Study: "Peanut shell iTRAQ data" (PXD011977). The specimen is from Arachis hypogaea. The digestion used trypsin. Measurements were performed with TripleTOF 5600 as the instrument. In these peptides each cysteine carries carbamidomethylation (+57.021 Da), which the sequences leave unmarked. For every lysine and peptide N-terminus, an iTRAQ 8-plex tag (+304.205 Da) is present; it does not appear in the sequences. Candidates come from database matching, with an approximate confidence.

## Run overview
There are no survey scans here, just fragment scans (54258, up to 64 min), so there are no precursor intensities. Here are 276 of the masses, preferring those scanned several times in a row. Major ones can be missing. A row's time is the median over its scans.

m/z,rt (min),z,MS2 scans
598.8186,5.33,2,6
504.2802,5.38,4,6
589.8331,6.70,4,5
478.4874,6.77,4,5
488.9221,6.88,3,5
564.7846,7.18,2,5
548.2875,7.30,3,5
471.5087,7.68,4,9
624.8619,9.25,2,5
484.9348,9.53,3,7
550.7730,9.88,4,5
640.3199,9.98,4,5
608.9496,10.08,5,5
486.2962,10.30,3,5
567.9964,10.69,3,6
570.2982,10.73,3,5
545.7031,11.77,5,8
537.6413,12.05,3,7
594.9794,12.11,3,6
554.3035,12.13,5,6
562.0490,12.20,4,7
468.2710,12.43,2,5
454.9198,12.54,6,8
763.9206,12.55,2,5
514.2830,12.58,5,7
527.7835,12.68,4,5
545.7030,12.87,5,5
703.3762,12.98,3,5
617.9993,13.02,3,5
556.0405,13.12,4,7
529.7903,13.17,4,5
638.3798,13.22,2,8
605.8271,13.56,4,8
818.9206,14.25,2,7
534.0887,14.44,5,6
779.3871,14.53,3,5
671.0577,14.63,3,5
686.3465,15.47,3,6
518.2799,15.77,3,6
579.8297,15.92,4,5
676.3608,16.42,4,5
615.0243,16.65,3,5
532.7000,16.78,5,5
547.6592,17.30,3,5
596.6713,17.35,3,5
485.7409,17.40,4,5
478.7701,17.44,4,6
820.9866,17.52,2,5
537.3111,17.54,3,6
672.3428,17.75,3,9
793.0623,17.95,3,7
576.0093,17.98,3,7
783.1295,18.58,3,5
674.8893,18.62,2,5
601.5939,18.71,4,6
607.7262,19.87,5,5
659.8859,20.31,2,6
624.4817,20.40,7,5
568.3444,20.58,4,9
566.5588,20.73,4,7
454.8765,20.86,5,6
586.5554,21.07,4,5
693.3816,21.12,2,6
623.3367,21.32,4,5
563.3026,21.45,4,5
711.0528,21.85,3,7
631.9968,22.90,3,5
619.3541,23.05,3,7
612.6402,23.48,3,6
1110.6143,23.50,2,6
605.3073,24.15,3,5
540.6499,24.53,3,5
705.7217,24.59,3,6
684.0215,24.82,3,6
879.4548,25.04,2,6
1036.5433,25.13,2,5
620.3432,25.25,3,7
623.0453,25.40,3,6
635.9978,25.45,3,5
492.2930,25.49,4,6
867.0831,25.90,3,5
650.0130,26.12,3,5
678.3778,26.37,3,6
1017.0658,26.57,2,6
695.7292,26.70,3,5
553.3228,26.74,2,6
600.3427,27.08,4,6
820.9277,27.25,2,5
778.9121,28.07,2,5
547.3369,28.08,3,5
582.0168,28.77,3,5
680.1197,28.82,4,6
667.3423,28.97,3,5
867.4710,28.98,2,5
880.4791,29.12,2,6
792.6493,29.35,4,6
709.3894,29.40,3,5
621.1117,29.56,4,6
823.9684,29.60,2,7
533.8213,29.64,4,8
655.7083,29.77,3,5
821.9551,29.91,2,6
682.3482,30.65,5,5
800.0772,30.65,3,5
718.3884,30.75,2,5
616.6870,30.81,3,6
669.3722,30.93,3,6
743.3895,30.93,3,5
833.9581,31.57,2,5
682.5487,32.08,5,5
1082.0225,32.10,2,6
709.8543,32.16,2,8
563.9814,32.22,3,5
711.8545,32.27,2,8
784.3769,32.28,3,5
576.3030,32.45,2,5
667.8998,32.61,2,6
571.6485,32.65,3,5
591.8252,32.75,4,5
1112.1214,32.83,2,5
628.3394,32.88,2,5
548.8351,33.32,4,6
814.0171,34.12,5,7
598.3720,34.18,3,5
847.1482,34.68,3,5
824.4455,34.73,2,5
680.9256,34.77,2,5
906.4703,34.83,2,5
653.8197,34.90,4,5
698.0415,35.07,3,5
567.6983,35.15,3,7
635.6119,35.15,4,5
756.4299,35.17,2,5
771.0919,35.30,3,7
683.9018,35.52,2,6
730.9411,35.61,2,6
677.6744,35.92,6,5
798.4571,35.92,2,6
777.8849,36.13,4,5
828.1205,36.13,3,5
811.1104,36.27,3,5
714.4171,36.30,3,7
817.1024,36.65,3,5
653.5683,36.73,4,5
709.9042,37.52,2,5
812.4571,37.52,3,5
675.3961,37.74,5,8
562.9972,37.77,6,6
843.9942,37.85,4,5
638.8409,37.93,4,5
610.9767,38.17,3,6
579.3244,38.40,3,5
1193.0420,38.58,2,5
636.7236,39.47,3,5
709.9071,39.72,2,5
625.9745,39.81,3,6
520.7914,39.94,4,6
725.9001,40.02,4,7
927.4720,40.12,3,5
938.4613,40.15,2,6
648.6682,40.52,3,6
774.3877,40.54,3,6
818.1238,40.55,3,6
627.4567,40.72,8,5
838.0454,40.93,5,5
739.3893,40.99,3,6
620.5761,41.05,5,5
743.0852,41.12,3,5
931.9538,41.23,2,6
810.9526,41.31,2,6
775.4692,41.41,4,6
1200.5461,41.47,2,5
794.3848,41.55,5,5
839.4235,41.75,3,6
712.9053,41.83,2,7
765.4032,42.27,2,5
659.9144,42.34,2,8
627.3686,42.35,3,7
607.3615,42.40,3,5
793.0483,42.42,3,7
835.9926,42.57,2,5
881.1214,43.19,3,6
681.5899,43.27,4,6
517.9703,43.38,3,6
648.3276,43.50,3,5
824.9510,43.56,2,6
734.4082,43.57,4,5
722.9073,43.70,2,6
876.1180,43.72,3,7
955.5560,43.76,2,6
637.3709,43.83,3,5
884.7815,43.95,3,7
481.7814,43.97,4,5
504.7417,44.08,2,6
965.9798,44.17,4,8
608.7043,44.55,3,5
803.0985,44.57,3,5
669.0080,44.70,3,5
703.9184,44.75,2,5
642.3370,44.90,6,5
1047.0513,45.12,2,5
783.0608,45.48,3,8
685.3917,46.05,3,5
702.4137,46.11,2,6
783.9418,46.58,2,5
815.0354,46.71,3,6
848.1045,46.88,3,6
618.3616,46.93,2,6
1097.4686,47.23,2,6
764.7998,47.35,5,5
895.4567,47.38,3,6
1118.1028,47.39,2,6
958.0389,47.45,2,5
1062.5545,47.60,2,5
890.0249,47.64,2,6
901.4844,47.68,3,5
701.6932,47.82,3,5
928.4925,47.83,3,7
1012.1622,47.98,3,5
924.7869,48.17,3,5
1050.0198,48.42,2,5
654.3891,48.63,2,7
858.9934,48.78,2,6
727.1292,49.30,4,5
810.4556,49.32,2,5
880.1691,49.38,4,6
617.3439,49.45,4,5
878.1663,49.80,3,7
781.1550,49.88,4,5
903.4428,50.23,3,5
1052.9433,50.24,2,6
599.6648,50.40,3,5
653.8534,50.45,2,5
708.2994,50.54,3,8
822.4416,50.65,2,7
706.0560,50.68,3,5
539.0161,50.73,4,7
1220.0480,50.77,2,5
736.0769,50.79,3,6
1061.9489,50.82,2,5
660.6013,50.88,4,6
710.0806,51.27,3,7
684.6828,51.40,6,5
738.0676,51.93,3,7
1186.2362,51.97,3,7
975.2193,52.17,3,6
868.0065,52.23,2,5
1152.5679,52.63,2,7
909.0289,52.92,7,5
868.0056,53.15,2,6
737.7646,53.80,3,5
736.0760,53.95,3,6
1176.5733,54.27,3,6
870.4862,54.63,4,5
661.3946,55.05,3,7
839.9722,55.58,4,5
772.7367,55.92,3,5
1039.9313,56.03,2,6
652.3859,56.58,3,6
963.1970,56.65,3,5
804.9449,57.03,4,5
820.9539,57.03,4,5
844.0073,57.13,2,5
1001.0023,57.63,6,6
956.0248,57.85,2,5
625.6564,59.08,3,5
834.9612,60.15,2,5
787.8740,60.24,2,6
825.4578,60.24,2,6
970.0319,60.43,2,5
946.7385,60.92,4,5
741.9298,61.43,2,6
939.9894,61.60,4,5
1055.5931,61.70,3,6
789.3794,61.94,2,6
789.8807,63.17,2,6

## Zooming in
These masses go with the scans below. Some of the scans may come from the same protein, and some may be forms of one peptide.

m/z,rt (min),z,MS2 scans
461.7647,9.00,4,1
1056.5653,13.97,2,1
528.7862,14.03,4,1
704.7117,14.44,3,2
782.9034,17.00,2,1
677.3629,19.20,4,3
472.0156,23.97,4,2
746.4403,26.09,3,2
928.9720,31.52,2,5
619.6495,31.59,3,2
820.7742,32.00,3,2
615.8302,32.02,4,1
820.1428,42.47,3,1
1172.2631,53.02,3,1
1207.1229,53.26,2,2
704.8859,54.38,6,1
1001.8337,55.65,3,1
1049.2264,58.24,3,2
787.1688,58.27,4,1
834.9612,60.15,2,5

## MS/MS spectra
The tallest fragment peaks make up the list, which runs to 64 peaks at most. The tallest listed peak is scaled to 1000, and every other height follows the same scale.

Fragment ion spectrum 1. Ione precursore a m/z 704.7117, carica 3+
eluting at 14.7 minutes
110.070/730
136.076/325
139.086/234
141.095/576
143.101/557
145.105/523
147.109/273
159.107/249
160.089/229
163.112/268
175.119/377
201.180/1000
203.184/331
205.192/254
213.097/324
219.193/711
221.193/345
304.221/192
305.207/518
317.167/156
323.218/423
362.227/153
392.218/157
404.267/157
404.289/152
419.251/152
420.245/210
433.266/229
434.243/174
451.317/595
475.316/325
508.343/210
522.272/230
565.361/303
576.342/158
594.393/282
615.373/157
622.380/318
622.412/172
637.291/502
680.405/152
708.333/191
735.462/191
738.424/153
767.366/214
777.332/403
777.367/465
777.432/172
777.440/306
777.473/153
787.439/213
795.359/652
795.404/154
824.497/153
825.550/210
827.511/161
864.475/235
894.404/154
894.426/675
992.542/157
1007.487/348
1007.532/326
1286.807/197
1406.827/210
Explained peaks: 894.426 b_6; 795.359 b_5; 451.317 y_1; 637.291 b_3; 1007.532 b_7; 777.440 y_4; 565.361 y_2; 864.475 y_5; 522.272 b_2; 767.366 a_5; 708.333 b_4; 992.542 y_6; 738.424 y_11²⁺
Candidate: GCDASVLIQSPN[Deamidated]NK (high, 90%) / GCDASVLIQSPNN[Deamidated]K (very low, 5%)
The peaks do not settle the modification site.

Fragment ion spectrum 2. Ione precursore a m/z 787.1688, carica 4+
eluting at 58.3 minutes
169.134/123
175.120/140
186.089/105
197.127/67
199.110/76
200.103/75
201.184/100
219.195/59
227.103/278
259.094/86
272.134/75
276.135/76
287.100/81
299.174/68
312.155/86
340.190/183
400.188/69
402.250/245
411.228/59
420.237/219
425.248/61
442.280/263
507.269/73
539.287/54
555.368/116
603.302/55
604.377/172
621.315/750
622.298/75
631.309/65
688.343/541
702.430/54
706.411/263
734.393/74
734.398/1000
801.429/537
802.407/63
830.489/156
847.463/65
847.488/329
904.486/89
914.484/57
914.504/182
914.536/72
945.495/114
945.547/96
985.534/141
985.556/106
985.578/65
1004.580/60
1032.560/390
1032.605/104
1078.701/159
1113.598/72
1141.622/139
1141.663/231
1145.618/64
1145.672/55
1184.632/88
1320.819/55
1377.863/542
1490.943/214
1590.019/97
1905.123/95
Explained peaks: 734.398 b_4; 621.315 b_3; 688.343 y_6; 801.429 y_7; 1032.560 b_7; 847.488 b_5; 227.103 internal-PE; 402.250 y_3; 420.237 b_1; 914.504 y_8; 985.534 y_9; 175.120 y_1; 904.486 b_6; 1184.632 y_11; 287.100 internal-GND; 276.135 internal-FQ; 200.103 internal-AQ; 272.134 y_2-NH3; 507.269 b_2; 1113.598 y_10; 631.309 y_5; 603.302 b_3-H2O
Candidate: DSNLIGQLFQSDPELAQAILGNDLNR (very high, 99%)
Another precursor seems to contribute: KLLDELGIVAEDVPVDQFLPLGR (4+, m/z 786.96): 702.430 y_6; 830.489 y_7; 1078.701 b_4; 1377.863 b_7; 1490.943 b_8; 1905.123 b_12

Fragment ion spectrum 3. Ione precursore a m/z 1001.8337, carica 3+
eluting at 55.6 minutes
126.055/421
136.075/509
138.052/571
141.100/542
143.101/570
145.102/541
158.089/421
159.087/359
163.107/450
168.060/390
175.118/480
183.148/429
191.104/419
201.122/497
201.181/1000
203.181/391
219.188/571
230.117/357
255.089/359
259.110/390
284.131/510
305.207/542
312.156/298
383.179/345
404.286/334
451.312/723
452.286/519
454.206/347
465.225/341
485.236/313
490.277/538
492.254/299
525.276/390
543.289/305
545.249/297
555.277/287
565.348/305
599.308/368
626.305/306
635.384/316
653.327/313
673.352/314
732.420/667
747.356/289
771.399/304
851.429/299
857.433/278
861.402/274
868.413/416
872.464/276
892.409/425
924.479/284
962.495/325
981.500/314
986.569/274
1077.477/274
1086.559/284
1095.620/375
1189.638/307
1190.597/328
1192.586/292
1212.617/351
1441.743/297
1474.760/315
Explained peaks: 732.420 y_6; 490.277 y_4; 452.286 b_1; 175.118 y_1; 1190.597 y_10; 1474.760 y_13; 1192.586 b_18²⁺; 857.433 b_4
Candidate: FFEELDRDGDGQVTLEDLEIAMR at M+1 (moderate, 80%)

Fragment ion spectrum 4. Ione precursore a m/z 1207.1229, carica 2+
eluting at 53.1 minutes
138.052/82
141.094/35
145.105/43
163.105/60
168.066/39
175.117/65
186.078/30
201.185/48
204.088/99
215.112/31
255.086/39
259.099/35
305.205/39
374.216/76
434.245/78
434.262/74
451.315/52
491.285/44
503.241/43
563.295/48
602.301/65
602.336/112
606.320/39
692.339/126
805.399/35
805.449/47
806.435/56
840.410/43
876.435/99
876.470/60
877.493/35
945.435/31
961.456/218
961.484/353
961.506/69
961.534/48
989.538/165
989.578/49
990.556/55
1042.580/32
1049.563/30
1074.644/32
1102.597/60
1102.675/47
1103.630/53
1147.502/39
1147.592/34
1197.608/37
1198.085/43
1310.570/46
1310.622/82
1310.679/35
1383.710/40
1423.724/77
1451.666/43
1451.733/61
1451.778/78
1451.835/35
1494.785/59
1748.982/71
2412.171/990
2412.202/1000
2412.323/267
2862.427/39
Explained peaks: 961.484 y_8; 989.538 b_6; 692.339 b_3; 602.336 y_5; 1310.622 y_11; 1451.778 b_10; 1423.724 y_12; 374.216 y_3; 434.262 b_1; 175.117 y_1; 876.470 b_5; 563.295 b_2; 1198.085 precursor-NH3²⁺; 1197.608 precursor-H2O²⁺
Candidate: EEELALLYADPFDVEAQR at M+1 (very high, 99%)

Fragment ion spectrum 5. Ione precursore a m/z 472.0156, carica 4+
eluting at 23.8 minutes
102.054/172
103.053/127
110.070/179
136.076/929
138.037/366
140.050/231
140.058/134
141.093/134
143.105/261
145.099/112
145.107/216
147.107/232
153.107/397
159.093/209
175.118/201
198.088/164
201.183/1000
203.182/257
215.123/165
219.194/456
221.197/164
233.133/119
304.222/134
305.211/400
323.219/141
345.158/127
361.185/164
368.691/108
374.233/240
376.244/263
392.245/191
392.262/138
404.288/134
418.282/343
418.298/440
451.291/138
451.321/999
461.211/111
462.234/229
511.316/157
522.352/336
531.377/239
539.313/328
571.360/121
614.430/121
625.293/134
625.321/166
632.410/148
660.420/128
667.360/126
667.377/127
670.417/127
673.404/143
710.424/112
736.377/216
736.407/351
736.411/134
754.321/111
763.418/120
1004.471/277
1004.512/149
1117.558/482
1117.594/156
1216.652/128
Explained peaks: no ion series assigned
Candidate: no reliable match

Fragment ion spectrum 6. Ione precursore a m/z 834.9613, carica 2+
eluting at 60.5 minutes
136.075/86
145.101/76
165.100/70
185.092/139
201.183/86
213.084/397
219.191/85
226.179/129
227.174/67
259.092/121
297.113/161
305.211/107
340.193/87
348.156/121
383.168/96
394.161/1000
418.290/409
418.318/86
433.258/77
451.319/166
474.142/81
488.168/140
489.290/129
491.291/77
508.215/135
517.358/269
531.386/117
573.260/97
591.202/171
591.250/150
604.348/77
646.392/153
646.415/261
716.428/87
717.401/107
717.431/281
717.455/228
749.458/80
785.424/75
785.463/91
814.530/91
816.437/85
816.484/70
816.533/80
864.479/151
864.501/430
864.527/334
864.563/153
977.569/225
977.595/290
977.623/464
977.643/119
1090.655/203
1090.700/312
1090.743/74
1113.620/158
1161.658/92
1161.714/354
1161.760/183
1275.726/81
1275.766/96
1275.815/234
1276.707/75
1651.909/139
Explained peaks: 394.161 y_3; 864.501 b_5; 418.290 b_1; 1161.714 b_8; 1090.700 b_7; 977.595 b_6; 517.358 b_2; 646.415 b_3; 717.455 b_4; 297.113 y_2; 348.156 internal-EAF; 305.211 intact tag; 1275.766 b_9; 136.075 immonium Y
Candidate: LVEAFLLANPDY (very high, 99%)

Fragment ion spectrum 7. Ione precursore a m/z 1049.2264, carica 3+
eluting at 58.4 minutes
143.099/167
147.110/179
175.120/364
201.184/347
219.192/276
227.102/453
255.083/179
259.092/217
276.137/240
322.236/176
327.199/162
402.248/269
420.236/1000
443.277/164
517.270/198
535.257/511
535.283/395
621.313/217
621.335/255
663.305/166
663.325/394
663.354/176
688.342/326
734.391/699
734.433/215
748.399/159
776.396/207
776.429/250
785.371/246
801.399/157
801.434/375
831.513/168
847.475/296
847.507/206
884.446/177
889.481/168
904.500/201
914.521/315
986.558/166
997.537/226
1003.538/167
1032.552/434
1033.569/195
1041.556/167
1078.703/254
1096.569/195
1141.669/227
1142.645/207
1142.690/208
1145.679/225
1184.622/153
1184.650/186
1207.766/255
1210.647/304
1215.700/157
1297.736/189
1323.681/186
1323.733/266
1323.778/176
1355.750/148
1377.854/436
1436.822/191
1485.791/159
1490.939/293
Same neutral mass as scan 2, in a different charge state and at about the same time. Recurring here: that scan's b_6, b_7, y_1, y_3, y_6, y_7, y_8 and y_11.
Explained peaks: 420.236 b_1; 734.391 b_4; 1032.552 b_7; 801.434 y_7; 175.120 y_1; 688.342 y_6; 914.521 y_8; 847.475 b_5; 402.248 y_3; 621.313 b_3; 904.500 b_6; 517.270 y_4; 1096.569 y_10-NH3; 1297.736 y_12; 1184.650 y_11
Candidate: DSNLIGQLFQSDPELAQAILGNDLNR (high, 90%)
Another precursor seems to contribute: DDQILNVLVTYTASSR (2+, m/z 1050.07): 663.325 b_3; 884.446 y_8; 997.537 y_9; 1003.538 b_6; 1210.647 y_11; 1323.733 y_12; 1436.822 y_13

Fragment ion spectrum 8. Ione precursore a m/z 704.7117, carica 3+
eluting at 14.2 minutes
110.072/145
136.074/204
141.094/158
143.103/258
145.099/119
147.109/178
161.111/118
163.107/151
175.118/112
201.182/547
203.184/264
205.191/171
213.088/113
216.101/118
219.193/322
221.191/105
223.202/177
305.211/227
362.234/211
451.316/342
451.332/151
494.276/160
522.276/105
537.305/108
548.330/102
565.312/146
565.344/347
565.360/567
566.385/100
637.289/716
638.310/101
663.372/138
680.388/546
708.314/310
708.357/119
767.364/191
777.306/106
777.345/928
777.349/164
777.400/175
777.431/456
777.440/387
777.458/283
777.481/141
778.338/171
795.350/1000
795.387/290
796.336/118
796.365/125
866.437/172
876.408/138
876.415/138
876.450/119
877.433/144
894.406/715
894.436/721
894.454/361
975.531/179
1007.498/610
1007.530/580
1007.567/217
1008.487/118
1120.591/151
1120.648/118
The same precursor as scan 1. Recurring here: scan 1's b_3, b_5, b_6, y_1, y_2 and y_4.
Explained peaks: 795.350 b_5; 894.436 b_6; 637.289 b_3; 1007.498 b_7; 565.360 y_2; 680.388 y_3; 777.440 y_4; 451.316 y_1; 305.211 intact tag; 362.234 b_1; 767.364 a_5; 866.437 a_6; 777.349 b_5-H2O; 494.276 a_2; 1120.591 b_8; 663.372 y_3-NH3; 876.415 b_6-H2O; 548.330 y_2-NH3
Candidate: GCDASVLIQSPN[Deamidated]NK (very high, 99%)

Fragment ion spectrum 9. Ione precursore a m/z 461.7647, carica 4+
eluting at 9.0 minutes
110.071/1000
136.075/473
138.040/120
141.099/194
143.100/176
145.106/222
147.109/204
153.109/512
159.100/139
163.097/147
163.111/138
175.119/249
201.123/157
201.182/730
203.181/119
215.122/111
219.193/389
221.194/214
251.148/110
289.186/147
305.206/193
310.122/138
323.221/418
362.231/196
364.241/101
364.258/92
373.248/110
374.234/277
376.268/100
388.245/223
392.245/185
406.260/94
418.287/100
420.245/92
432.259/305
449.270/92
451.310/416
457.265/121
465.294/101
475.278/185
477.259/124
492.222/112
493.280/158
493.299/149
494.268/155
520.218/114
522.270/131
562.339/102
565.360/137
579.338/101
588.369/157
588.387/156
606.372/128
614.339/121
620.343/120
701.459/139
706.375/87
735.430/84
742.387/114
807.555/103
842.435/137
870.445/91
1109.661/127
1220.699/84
Explained peaks: 110.071 immonium H; 451.310 y_1; 392.245 b_1; 475.278 b_2-H2O; 588.369 y_2; 493.299 b_2; 701.459 y_3; 606.372 b_3; 457.265 precursor-H2O⁴⁺; 465.294 a_2; 735.430 b_4
Candidate: STIEVGDHLHK (high, 85%)

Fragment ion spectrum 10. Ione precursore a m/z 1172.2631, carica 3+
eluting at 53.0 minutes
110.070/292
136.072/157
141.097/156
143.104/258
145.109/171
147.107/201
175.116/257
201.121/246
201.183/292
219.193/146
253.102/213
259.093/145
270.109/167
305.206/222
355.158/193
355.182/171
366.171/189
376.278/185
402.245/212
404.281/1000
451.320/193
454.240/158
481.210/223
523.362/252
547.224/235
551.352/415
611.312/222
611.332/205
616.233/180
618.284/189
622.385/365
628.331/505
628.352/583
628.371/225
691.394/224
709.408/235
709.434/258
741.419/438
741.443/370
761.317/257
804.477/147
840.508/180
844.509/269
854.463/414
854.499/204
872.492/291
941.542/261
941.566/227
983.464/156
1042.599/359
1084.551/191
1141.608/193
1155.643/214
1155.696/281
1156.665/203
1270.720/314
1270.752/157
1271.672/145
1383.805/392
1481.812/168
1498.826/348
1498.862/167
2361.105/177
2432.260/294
Explained peaks: 404.281 b_1; 628.331 y_5; 741.419 y_6; 551.352 b_2; 854.463 b_5-H2O; 1383.805 y_12; 622.385 b_3; 1042.599 y_9; 1498.826 y_13; 1270.720 y_11; 110.070 immonium H; 872.492 b_5; 941.542 y_8; 175.116 y_1; 523.362 a_2; 709.408 b_4; 611.312 y_5-NH3; 402.245 y_3; 840.508 y_7; 1481.812 y_13-NH3
Candidate: VFASYPNGYNVDFTHDIDLTTVLPEQVR (very high, 99%)

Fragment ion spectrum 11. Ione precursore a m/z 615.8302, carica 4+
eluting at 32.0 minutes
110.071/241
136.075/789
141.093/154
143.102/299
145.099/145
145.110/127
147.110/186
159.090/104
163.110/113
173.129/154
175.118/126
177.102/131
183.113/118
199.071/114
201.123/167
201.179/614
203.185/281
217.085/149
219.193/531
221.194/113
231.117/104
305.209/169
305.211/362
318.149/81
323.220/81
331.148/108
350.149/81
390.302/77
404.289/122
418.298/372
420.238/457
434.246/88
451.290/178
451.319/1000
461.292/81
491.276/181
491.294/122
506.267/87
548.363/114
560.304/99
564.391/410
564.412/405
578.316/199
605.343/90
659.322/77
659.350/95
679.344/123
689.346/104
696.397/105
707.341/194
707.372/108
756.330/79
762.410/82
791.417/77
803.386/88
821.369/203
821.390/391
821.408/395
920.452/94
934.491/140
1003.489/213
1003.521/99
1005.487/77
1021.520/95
Explained peaks: 451.319 y_1; 420.238 b_1; 564.412 y_2; 821.390 b_5; 305.211 intact tag; 1003.489 b_7-H2O; 578.316 b_3; 707.341 b_4; 491.276 b_2; 934.491 b_6; 689.346 b_4-H2O; 560.304 b_3-H2O; 1021.520 b_7; 803.386 b_5-H2O
Candidate: DASENLSLAGDGFDTVIK (very high, 99%)

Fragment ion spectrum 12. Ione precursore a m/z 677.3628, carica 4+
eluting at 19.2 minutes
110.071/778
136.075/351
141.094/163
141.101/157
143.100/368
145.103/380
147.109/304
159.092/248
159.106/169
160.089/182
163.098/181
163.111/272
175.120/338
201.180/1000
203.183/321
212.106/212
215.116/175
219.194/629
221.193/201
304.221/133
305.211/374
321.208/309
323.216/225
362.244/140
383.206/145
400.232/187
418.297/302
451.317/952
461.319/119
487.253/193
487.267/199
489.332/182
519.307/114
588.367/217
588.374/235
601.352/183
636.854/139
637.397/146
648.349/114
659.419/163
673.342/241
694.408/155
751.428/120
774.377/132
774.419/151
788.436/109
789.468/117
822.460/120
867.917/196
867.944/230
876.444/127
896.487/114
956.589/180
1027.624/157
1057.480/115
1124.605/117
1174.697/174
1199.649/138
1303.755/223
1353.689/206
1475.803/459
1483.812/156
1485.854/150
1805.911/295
Explained peaks: 451.317 y_1; 110.071 immonium H; 1475.803 b_11; 418.297 b_1; 1805.911 b_15; 588.374 y_2; 867.944 b_14²⁺; 1303.755 b_9; 489.332 b_2; 956.589 b_6; 1174.697 b_8; 659.419 y_3; 1027.624 b_7
Candidate: LAVRPDAFEGDSGDALEAHK (very high, 99%)

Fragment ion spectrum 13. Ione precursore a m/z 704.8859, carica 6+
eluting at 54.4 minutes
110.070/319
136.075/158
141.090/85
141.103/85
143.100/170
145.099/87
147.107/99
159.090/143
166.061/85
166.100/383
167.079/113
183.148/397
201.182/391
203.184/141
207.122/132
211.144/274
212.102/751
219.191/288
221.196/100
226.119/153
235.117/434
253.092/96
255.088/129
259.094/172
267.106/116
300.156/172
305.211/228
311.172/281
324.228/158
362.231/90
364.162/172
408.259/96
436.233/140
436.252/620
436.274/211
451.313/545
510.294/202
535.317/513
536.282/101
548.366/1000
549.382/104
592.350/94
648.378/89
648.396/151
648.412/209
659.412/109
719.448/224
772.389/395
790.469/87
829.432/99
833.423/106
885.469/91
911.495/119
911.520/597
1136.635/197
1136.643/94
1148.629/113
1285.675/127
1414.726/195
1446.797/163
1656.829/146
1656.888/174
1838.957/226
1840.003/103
Explained peaks: 548.366 y_2; 212.102 internal-PN; 436.252 b_1; 911.520 y_5; 451.313 y_1; 535.317 b_2; 235.117 internal-PH; 183.148 internal-PL-CO; 772.389 b_12²⁺; 110.070 immonium H; 311.172 internal-PNV; 211.144 internal-PL; 305.211 intact tag; 1838.957 b_32²⁺; 719.448 b_4; 648.412 b_3; 510.294 internal-PLLAD; 1136.635 y_7; 1414.726 b_11; 1656.888 y_12-H2O; 300.156 internal-VAE; 259.094 internal-EE; 364.162 internal-PHE; 1446.797 y_10; 324.228 internal-PLL; 226.119 internal-PQ; 1656.829 b_13; 207.122 internal-PH-CO; 1285.675 b_10; 267.106 internal-HE; 1148.629 b_9; 659.412 y_3-H2O; 536.282 internal-PNVPQ; 829.432 y_12-NH3²⁺; 408.259 a_1; 253.092 internal-DH; 885.469 b_14²⁺; 790.469 b_5
Candidate: MVLAASGVDHEELLSVAEPLLADLPNVPQPHEPK (high, 90%)

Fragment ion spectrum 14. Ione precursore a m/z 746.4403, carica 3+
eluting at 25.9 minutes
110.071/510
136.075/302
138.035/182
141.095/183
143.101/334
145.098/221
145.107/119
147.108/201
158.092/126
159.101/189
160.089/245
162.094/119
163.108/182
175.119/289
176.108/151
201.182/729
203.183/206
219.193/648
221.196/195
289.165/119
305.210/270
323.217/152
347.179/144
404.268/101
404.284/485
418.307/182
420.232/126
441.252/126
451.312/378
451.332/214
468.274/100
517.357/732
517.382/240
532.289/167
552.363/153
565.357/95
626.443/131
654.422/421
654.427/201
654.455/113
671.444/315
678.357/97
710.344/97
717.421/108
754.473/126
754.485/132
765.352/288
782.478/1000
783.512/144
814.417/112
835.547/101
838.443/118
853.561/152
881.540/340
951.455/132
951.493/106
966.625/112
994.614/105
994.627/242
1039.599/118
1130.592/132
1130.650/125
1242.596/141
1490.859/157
Explained peaks: 782.478 b_4; 517.357 b_2; 110.071 immonium H; 404.284 b_1; 654.422 b_3; 451.312 y_1; 881.540 b_5; 305.210 intact tag; 994.627 b_6; 552.363 y_2; 1130.592 y_7; 754.485 a_4; 754.473 y_4
Candidate: VLHQVLLN[Deamidated]NFTTTK (low, 55%) / VLHQVLLNN[Deamidated]FTTTK (low, 40%)
The peaks do not settle the modification site.

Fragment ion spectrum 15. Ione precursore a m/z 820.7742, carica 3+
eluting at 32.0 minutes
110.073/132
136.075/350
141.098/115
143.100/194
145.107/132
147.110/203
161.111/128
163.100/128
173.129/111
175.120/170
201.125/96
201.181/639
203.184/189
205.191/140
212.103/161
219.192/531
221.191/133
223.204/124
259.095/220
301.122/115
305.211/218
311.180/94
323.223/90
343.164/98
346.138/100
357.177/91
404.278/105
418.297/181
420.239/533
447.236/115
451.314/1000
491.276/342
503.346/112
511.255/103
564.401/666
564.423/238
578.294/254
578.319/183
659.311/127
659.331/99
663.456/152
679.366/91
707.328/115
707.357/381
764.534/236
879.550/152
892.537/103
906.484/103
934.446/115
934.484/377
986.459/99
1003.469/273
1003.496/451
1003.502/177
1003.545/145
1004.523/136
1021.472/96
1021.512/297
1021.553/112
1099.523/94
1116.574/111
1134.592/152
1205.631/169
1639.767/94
The same neutral mass as scan 11, at another charge and at about the same time. Shared peaks include scan 11's b_1, b_2, b_3, b_4, b_6, b_7, y_1 and y_2.
Explained peaks: 451.314 y_1; 564.401 y_2; 420.239 b_1; 707.357 b_4; 934.484 b_6; 491.276 b_2; 1021.512 b_7; 305.211 intact tag; 578.319 b_3; 1003.502 b_7-H2O; 1205.631 b_9; 879.550 y_5; 1134.592 b_8; 1116.574 b_8-H2O; 906.484 a_6; 357.177 internal-ENL
Candidate: DASENLSLAGDGFDTVIK (very high, 99%)

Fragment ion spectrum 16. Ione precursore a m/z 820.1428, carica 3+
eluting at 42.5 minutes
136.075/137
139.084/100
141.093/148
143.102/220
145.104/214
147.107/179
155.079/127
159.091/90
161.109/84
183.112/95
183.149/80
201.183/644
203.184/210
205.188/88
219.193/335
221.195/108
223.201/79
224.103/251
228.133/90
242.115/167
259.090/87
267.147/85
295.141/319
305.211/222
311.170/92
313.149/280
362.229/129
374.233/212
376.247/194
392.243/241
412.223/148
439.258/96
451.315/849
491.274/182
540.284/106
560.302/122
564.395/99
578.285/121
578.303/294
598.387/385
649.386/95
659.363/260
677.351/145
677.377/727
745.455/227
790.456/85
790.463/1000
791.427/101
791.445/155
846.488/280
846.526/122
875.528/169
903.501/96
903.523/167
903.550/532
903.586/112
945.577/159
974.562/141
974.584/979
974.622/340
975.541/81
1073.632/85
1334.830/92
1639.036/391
Explained peaks: 790.463 b_5; 974.584 b_7; 451.315 y_1; 677.377 b_4; 903.550 b_6; 598.387 y_2; 578.303 b_3; 313.149 internal-APGS; 846.488 y_4; 659.363 b_4-H2O; 224.103 internal-PGS-H2O; 745.455 y_3; 305.211 intact tag; 491.274 b_2; 242.115 internal-PGS; 945.577 y_5; 362.229 b_1; 560.302 b_3-H2O; 649.386 a_4; 228.133 internal-VQ; 1073.632 y_6
Candidate: GESVILAPGSAVQVTFFK (very high, 99%)

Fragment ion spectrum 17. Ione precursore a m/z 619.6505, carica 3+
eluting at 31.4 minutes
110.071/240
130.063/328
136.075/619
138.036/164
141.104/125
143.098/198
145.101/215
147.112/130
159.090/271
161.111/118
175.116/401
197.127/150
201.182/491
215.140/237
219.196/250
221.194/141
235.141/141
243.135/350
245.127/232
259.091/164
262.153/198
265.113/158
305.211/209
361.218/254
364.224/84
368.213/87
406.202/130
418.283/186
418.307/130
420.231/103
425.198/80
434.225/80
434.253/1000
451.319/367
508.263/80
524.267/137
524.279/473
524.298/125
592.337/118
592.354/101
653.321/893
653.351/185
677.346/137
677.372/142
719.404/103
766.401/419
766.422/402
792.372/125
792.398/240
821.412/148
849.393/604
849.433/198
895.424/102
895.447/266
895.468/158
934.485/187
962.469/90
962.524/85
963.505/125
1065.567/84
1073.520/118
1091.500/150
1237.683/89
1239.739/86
Explained peaks: 434.253 b_1; 653.321 y_5; 136.075 immonium Y; 849.393 b_5; 524.279 y_4; 766.401 y_6; 175.116 y_1; 243.135 internal-LE; 159.090 immonium W; 895.447 y_7; 361.218 y_3; 215.140 internal-LE-CO; 245.127 y_2-NH3; 305.211 intact tag; 262.153 y_2; 934.485 a_6; 677.346 b_3; 792.372 b_4; 592.337 a_2; 1073.520 b_7-H2O; 962.469 b_6; 1065.567 y_9
Candidate: EWGN[Deamidated]GLEIEYVSR (very high, 99%)

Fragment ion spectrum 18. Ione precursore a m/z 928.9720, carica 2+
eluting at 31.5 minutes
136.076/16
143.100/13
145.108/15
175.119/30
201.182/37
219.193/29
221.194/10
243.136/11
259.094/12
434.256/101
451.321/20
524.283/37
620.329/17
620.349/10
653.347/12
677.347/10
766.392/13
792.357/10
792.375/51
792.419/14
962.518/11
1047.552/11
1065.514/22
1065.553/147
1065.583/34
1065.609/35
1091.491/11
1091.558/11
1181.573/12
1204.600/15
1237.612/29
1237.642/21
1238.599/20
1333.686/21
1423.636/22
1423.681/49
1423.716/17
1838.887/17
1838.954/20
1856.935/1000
Same neutral mass as scan 17, in a different charge state and at about the same time. Recurring here: that scan's b_1, b_3, b_4, y_1, y_4 and y_9.
Explained peaks: 1856.935 precursor; 1065.553 y_9; 434.256 b_1; 792.375 b_4; 1423.681 y_12; 524.283 y_4; 175.119 y_1; 1237.612 y_11; 620.329 b_2; 136.076 immonium Y; 1204.600 b_8; 1047.552 y_9-H2O; 677.347 b_3
Candidate: EWGN[Deamidated]GLEIEYVSR (very high, 99%)

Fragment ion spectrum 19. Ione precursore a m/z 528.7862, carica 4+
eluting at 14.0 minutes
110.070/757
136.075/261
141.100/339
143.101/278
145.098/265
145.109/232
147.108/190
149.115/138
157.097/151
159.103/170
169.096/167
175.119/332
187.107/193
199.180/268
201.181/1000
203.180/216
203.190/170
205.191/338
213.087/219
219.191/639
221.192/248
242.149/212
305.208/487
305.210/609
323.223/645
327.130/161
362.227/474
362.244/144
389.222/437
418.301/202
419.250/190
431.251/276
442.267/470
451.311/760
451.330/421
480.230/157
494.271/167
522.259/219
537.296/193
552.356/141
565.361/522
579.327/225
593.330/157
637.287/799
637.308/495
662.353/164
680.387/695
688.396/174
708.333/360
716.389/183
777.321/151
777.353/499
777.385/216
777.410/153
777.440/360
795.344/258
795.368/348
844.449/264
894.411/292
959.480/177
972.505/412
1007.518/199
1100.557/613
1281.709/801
Same neutral mass as scan 1, in a different charge state. Recurring here: that scan's b_2, b_3, b_4, b_5, b_7, y_1, y_2 and y_4.
Explained peaks: 637.287 b_3; 451.311 y_1; 680.387 y_3; 305.210 intact tag; 565.361 y_2; 777.353 b_5-H2O; 442.267 internal-LIQS; 389.222 y_4²⁺; 708.333 b_4; 777.440 y_4; 795.368 b_5; 522.259 b_2; 1007.518 b_7; 494.271 a_2; 327.130 internal-PN[Deamidated]N
Candidate: GCDASVLIQSPN[Deamidated]NK (very high, 98%)

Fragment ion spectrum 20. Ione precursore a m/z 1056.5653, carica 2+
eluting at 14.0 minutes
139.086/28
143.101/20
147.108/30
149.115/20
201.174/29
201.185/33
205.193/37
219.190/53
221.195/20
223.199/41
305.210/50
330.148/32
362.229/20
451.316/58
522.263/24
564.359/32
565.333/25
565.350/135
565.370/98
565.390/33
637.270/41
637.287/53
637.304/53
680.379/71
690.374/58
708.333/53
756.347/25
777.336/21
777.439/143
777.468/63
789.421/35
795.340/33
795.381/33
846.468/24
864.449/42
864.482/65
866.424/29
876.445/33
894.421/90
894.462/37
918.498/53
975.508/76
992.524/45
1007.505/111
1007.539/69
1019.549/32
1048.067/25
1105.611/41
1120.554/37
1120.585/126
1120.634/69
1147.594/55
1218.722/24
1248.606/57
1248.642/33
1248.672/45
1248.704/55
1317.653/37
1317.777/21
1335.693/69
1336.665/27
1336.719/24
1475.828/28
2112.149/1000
The same neutral mass as scan 19, in a different charge state and at about the same time. Recurring here: that scan's b_2, b_3, b_4, b_7, y_1, y_2, y_3 and y_4.
Explained peaks: 777.439 y_4; 1120.585 b_8; 1007.505 b_7; 565.370 y_2; 894.421 b_6; 975.508 y_6-NH3; 680.379 y_3; 1335.693 b_10; 864.482 y_5; 451.316 y_1; 708.333 b_4; 637.287 b_3; 305.210 intact tag; 992.524 y_6; 1105.611 y_7; 1317.653 b_10-H2O; 1248.642 b_9; 866.424 a_6; 1475.828 y_11; 1048.067 precursor-NH3²⁺; 846.468 y_5-H2O; 1218.722 y_8; 522.263 b_2; 777.336 b_5-H2O; 1317.777 y_9; 362.229 b_1
Candidate: GCDASVLIQSPN[Deamidated]NK (very high, 98%)

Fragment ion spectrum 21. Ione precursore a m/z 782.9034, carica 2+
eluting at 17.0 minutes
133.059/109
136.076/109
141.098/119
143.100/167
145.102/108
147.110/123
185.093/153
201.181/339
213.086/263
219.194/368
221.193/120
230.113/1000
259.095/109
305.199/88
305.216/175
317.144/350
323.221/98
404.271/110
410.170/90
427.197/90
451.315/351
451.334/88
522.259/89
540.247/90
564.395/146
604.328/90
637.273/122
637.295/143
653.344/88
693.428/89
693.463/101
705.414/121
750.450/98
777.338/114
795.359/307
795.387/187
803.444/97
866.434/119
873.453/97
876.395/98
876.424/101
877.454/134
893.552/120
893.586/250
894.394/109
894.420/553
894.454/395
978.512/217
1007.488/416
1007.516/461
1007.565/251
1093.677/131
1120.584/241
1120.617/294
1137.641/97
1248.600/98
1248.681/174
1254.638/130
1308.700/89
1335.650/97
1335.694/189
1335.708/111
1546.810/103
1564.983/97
Relative to scan 1, the neutral mass is about 547.32 Da lighter. The peaks in common include that scan's b_2, b_3, b_5, b_6 and b_7. Moved by the same mass: that scan's y_4 to 230.113 (y_2 here).
Explained peaks: 230.113 y_2; 894.420 b_6; 1007.516 b_7; 317.144 y_3; 795.359 b_5; 213.086 y_2-NH3; 1120.584 b_8; 1335.694 b_10; 1248.681 b_9; 637.295 b_3; 866.434 a_6; 777.338 b_5-H2O; 133.059 y_1; 876.424 b_6-H2O; 427.197 y_4-H2O; 522.259 b_2
Candidate: GCDASVLIQSPN (very high, 99%)

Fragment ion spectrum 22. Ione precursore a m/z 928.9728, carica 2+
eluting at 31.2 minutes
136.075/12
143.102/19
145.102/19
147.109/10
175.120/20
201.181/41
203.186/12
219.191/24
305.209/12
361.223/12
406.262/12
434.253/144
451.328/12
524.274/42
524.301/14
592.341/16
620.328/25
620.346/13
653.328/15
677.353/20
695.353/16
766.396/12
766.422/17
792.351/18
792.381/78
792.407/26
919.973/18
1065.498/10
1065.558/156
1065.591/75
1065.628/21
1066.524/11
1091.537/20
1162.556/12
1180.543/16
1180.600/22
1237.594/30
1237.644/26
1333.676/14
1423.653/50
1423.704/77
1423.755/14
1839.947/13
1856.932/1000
The same neutral mass as scan 17, in a different charge state and at about the same time. The peaks in common include that scan's b_1, b_3, b_4, y_1, y_3, y_4, y_5 and y_9.
Explained peaks: 1856.932 precursor; 1065.558 y_9; 434.253 b_1; 792.381 b_4; 1423.704 y_12; 524.274 y_4; 1237.594 y_11; 620.328 b_2; 1180.600 y_10; 677.353 b_3; 175.120 y_1; 1091.537 b_7; 919.973 precursor-H2O²⁺; 766.422 y_6; 592.341 a_2; 653.328 y_5; 1333.676 b_9; 406.262 a_1; 136.075 immonium Y; 361.223 y_3; 1162.556 y_10-H2O
Candidate: EWGN[Deamidated]GLEIEYVSR (very high, 99%)

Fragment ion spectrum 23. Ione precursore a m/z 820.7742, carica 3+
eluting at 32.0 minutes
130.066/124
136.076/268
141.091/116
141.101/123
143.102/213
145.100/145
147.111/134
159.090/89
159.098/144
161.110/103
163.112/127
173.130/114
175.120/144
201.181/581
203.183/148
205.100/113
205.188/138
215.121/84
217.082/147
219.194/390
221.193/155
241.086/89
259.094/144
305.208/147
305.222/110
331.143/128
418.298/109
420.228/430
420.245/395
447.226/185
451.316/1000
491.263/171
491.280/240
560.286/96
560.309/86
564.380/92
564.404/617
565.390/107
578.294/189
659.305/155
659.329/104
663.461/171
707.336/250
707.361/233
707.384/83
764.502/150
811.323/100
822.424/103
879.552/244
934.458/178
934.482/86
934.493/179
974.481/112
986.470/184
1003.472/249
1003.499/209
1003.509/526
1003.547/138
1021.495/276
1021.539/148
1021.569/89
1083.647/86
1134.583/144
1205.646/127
Same precursor as scan 15 and at about the same time. Shared peaks include that scan's b_4, b_6, b_7, b_8, b_9, y_1, y_2 and y_5.
Explained peaks: 451.316 y_1; 564.404 y_2; 420.245 b_1; 1021.495 b_7; 879.552 y_5; 491.280 b_2; 707.361 b_4; 1003.499 b_7-H2O; 663.461 y_3; 1134.583 b_8; 1205.646 b_9; 1083.647 y_7; 560.309 b_3-H2O; 934.482 b_6
Candidate: DASENLSLAGDGFDTVIK (very high, 99%)

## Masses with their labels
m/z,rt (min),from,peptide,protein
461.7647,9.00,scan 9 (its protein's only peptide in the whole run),STIEVGDHLHK,Bet v I/Major latex protein domain-containing protein (A0A444YDT4) (rests on one peptide)
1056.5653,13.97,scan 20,GCDASVLIQSPN[Deamidated]NK,Peroxidase (A0A445AUY4)
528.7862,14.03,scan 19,GCDASVLIQSPN[Deamidated]NK,Peroxidase (A0A445AUY4)
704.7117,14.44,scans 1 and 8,GCDASVLIQSPN[Deamidated]NK,Peroxidase (A0A445AUY4)
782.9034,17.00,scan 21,GCDASVLIQSPN,Peroxidase (A0A445AUY4)
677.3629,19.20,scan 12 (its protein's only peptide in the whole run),LAVRPDAFEGDSGDALEAHK,START domain-containing protein (A0A445AVS1) (rests on one peptide)
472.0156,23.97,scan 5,not assigned,-
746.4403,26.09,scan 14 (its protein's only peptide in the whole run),VLHQVLLN[Deamidated]NFTTTK (site uncertain),Glycosyltransferase (A0A445CWL7) (rests on one peptide)
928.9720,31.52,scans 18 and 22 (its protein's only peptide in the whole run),EWGN[Deamidated]GLEIEYVSR,Glycosyltransferase (A0A445CWL7) (rests on one peptide)
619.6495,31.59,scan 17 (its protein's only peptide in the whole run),EWGN[Deamidated]GLEIEYVSR,Glycosyltransferase (A0A445CWL7) (rests on one peptide)
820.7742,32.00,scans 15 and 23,DASENLSLAGDGFDTVIK,a variant or close relative of Peroxidase (A0A445AUY4)
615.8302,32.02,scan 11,DASENLSLAGDGFDTVIK,a variant or close relative of Peroxidase (A0A445AUY4)
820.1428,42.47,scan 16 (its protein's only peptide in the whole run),GESVILAPGSAVQVTFFK,Stress-response A/B barrel domain-containing protein (A0A444WMW8) (rests on one peptide)
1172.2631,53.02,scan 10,VFASYPNGYNVDFTHDIDLTTVLPEQVR,Agglutinin (A0A6B9VCJ7)
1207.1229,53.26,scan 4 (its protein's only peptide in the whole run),EEELALLYADPFDVEAQR at M+1,DNA damage-inducible protein 1 (A0A445AN92) (rests on one peptide)
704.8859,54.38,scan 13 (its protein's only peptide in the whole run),MVLAASGVDHEELLSVAEPLLADLPNVPQPHEPK,Complex III subunit II (A0A444XCR7) (rests on one peptide)
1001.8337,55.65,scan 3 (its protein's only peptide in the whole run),FFEELDRDGDGQVTLEDLEIAMR at M+1 (uncertain),"EF-hand domain-containing protein (A0A445BD01), if the peptide is right (rests on one peptide)"
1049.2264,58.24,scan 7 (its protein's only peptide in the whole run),DSNLIGQLFQSDPELAQAILGNDLNR,DNA damage-inducible protein 1 (A0A445AN92) (rests on one peptide)
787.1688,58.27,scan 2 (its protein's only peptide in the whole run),DSNLIGQLFQSDPELAQAILGNDLNR,DNA damage-inducible protein 1 (A0A445AN92) (rests on one peptide)
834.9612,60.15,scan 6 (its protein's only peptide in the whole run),LVEAFLLANPDY,Bet v I/Major latex protein domain-containing protein (A0A444WPL4) (rests on one peptide)

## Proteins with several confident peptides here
- Scans 1, 8, 11, 15, 19, 20, 21 and 23: 3 peptides of Peroxidase (Ahy_B01g055054, A0A445AUY4) or of its close relatives.
- Scans 2, 4 and 7: 2 peptides of DNA damage-inducible protein 1 (Ahy_B01g051988, A0A445AN92). These scans cover residues 112-137 and 157-174 of its 413 residues.
- Scans 14, 17, 18 and 22: 2 peptides of Glycosyltransferase (Ahy_A06g030590, A0A445CWL7). These scans cover residues 417-429 and 477-490 of its 490 residues.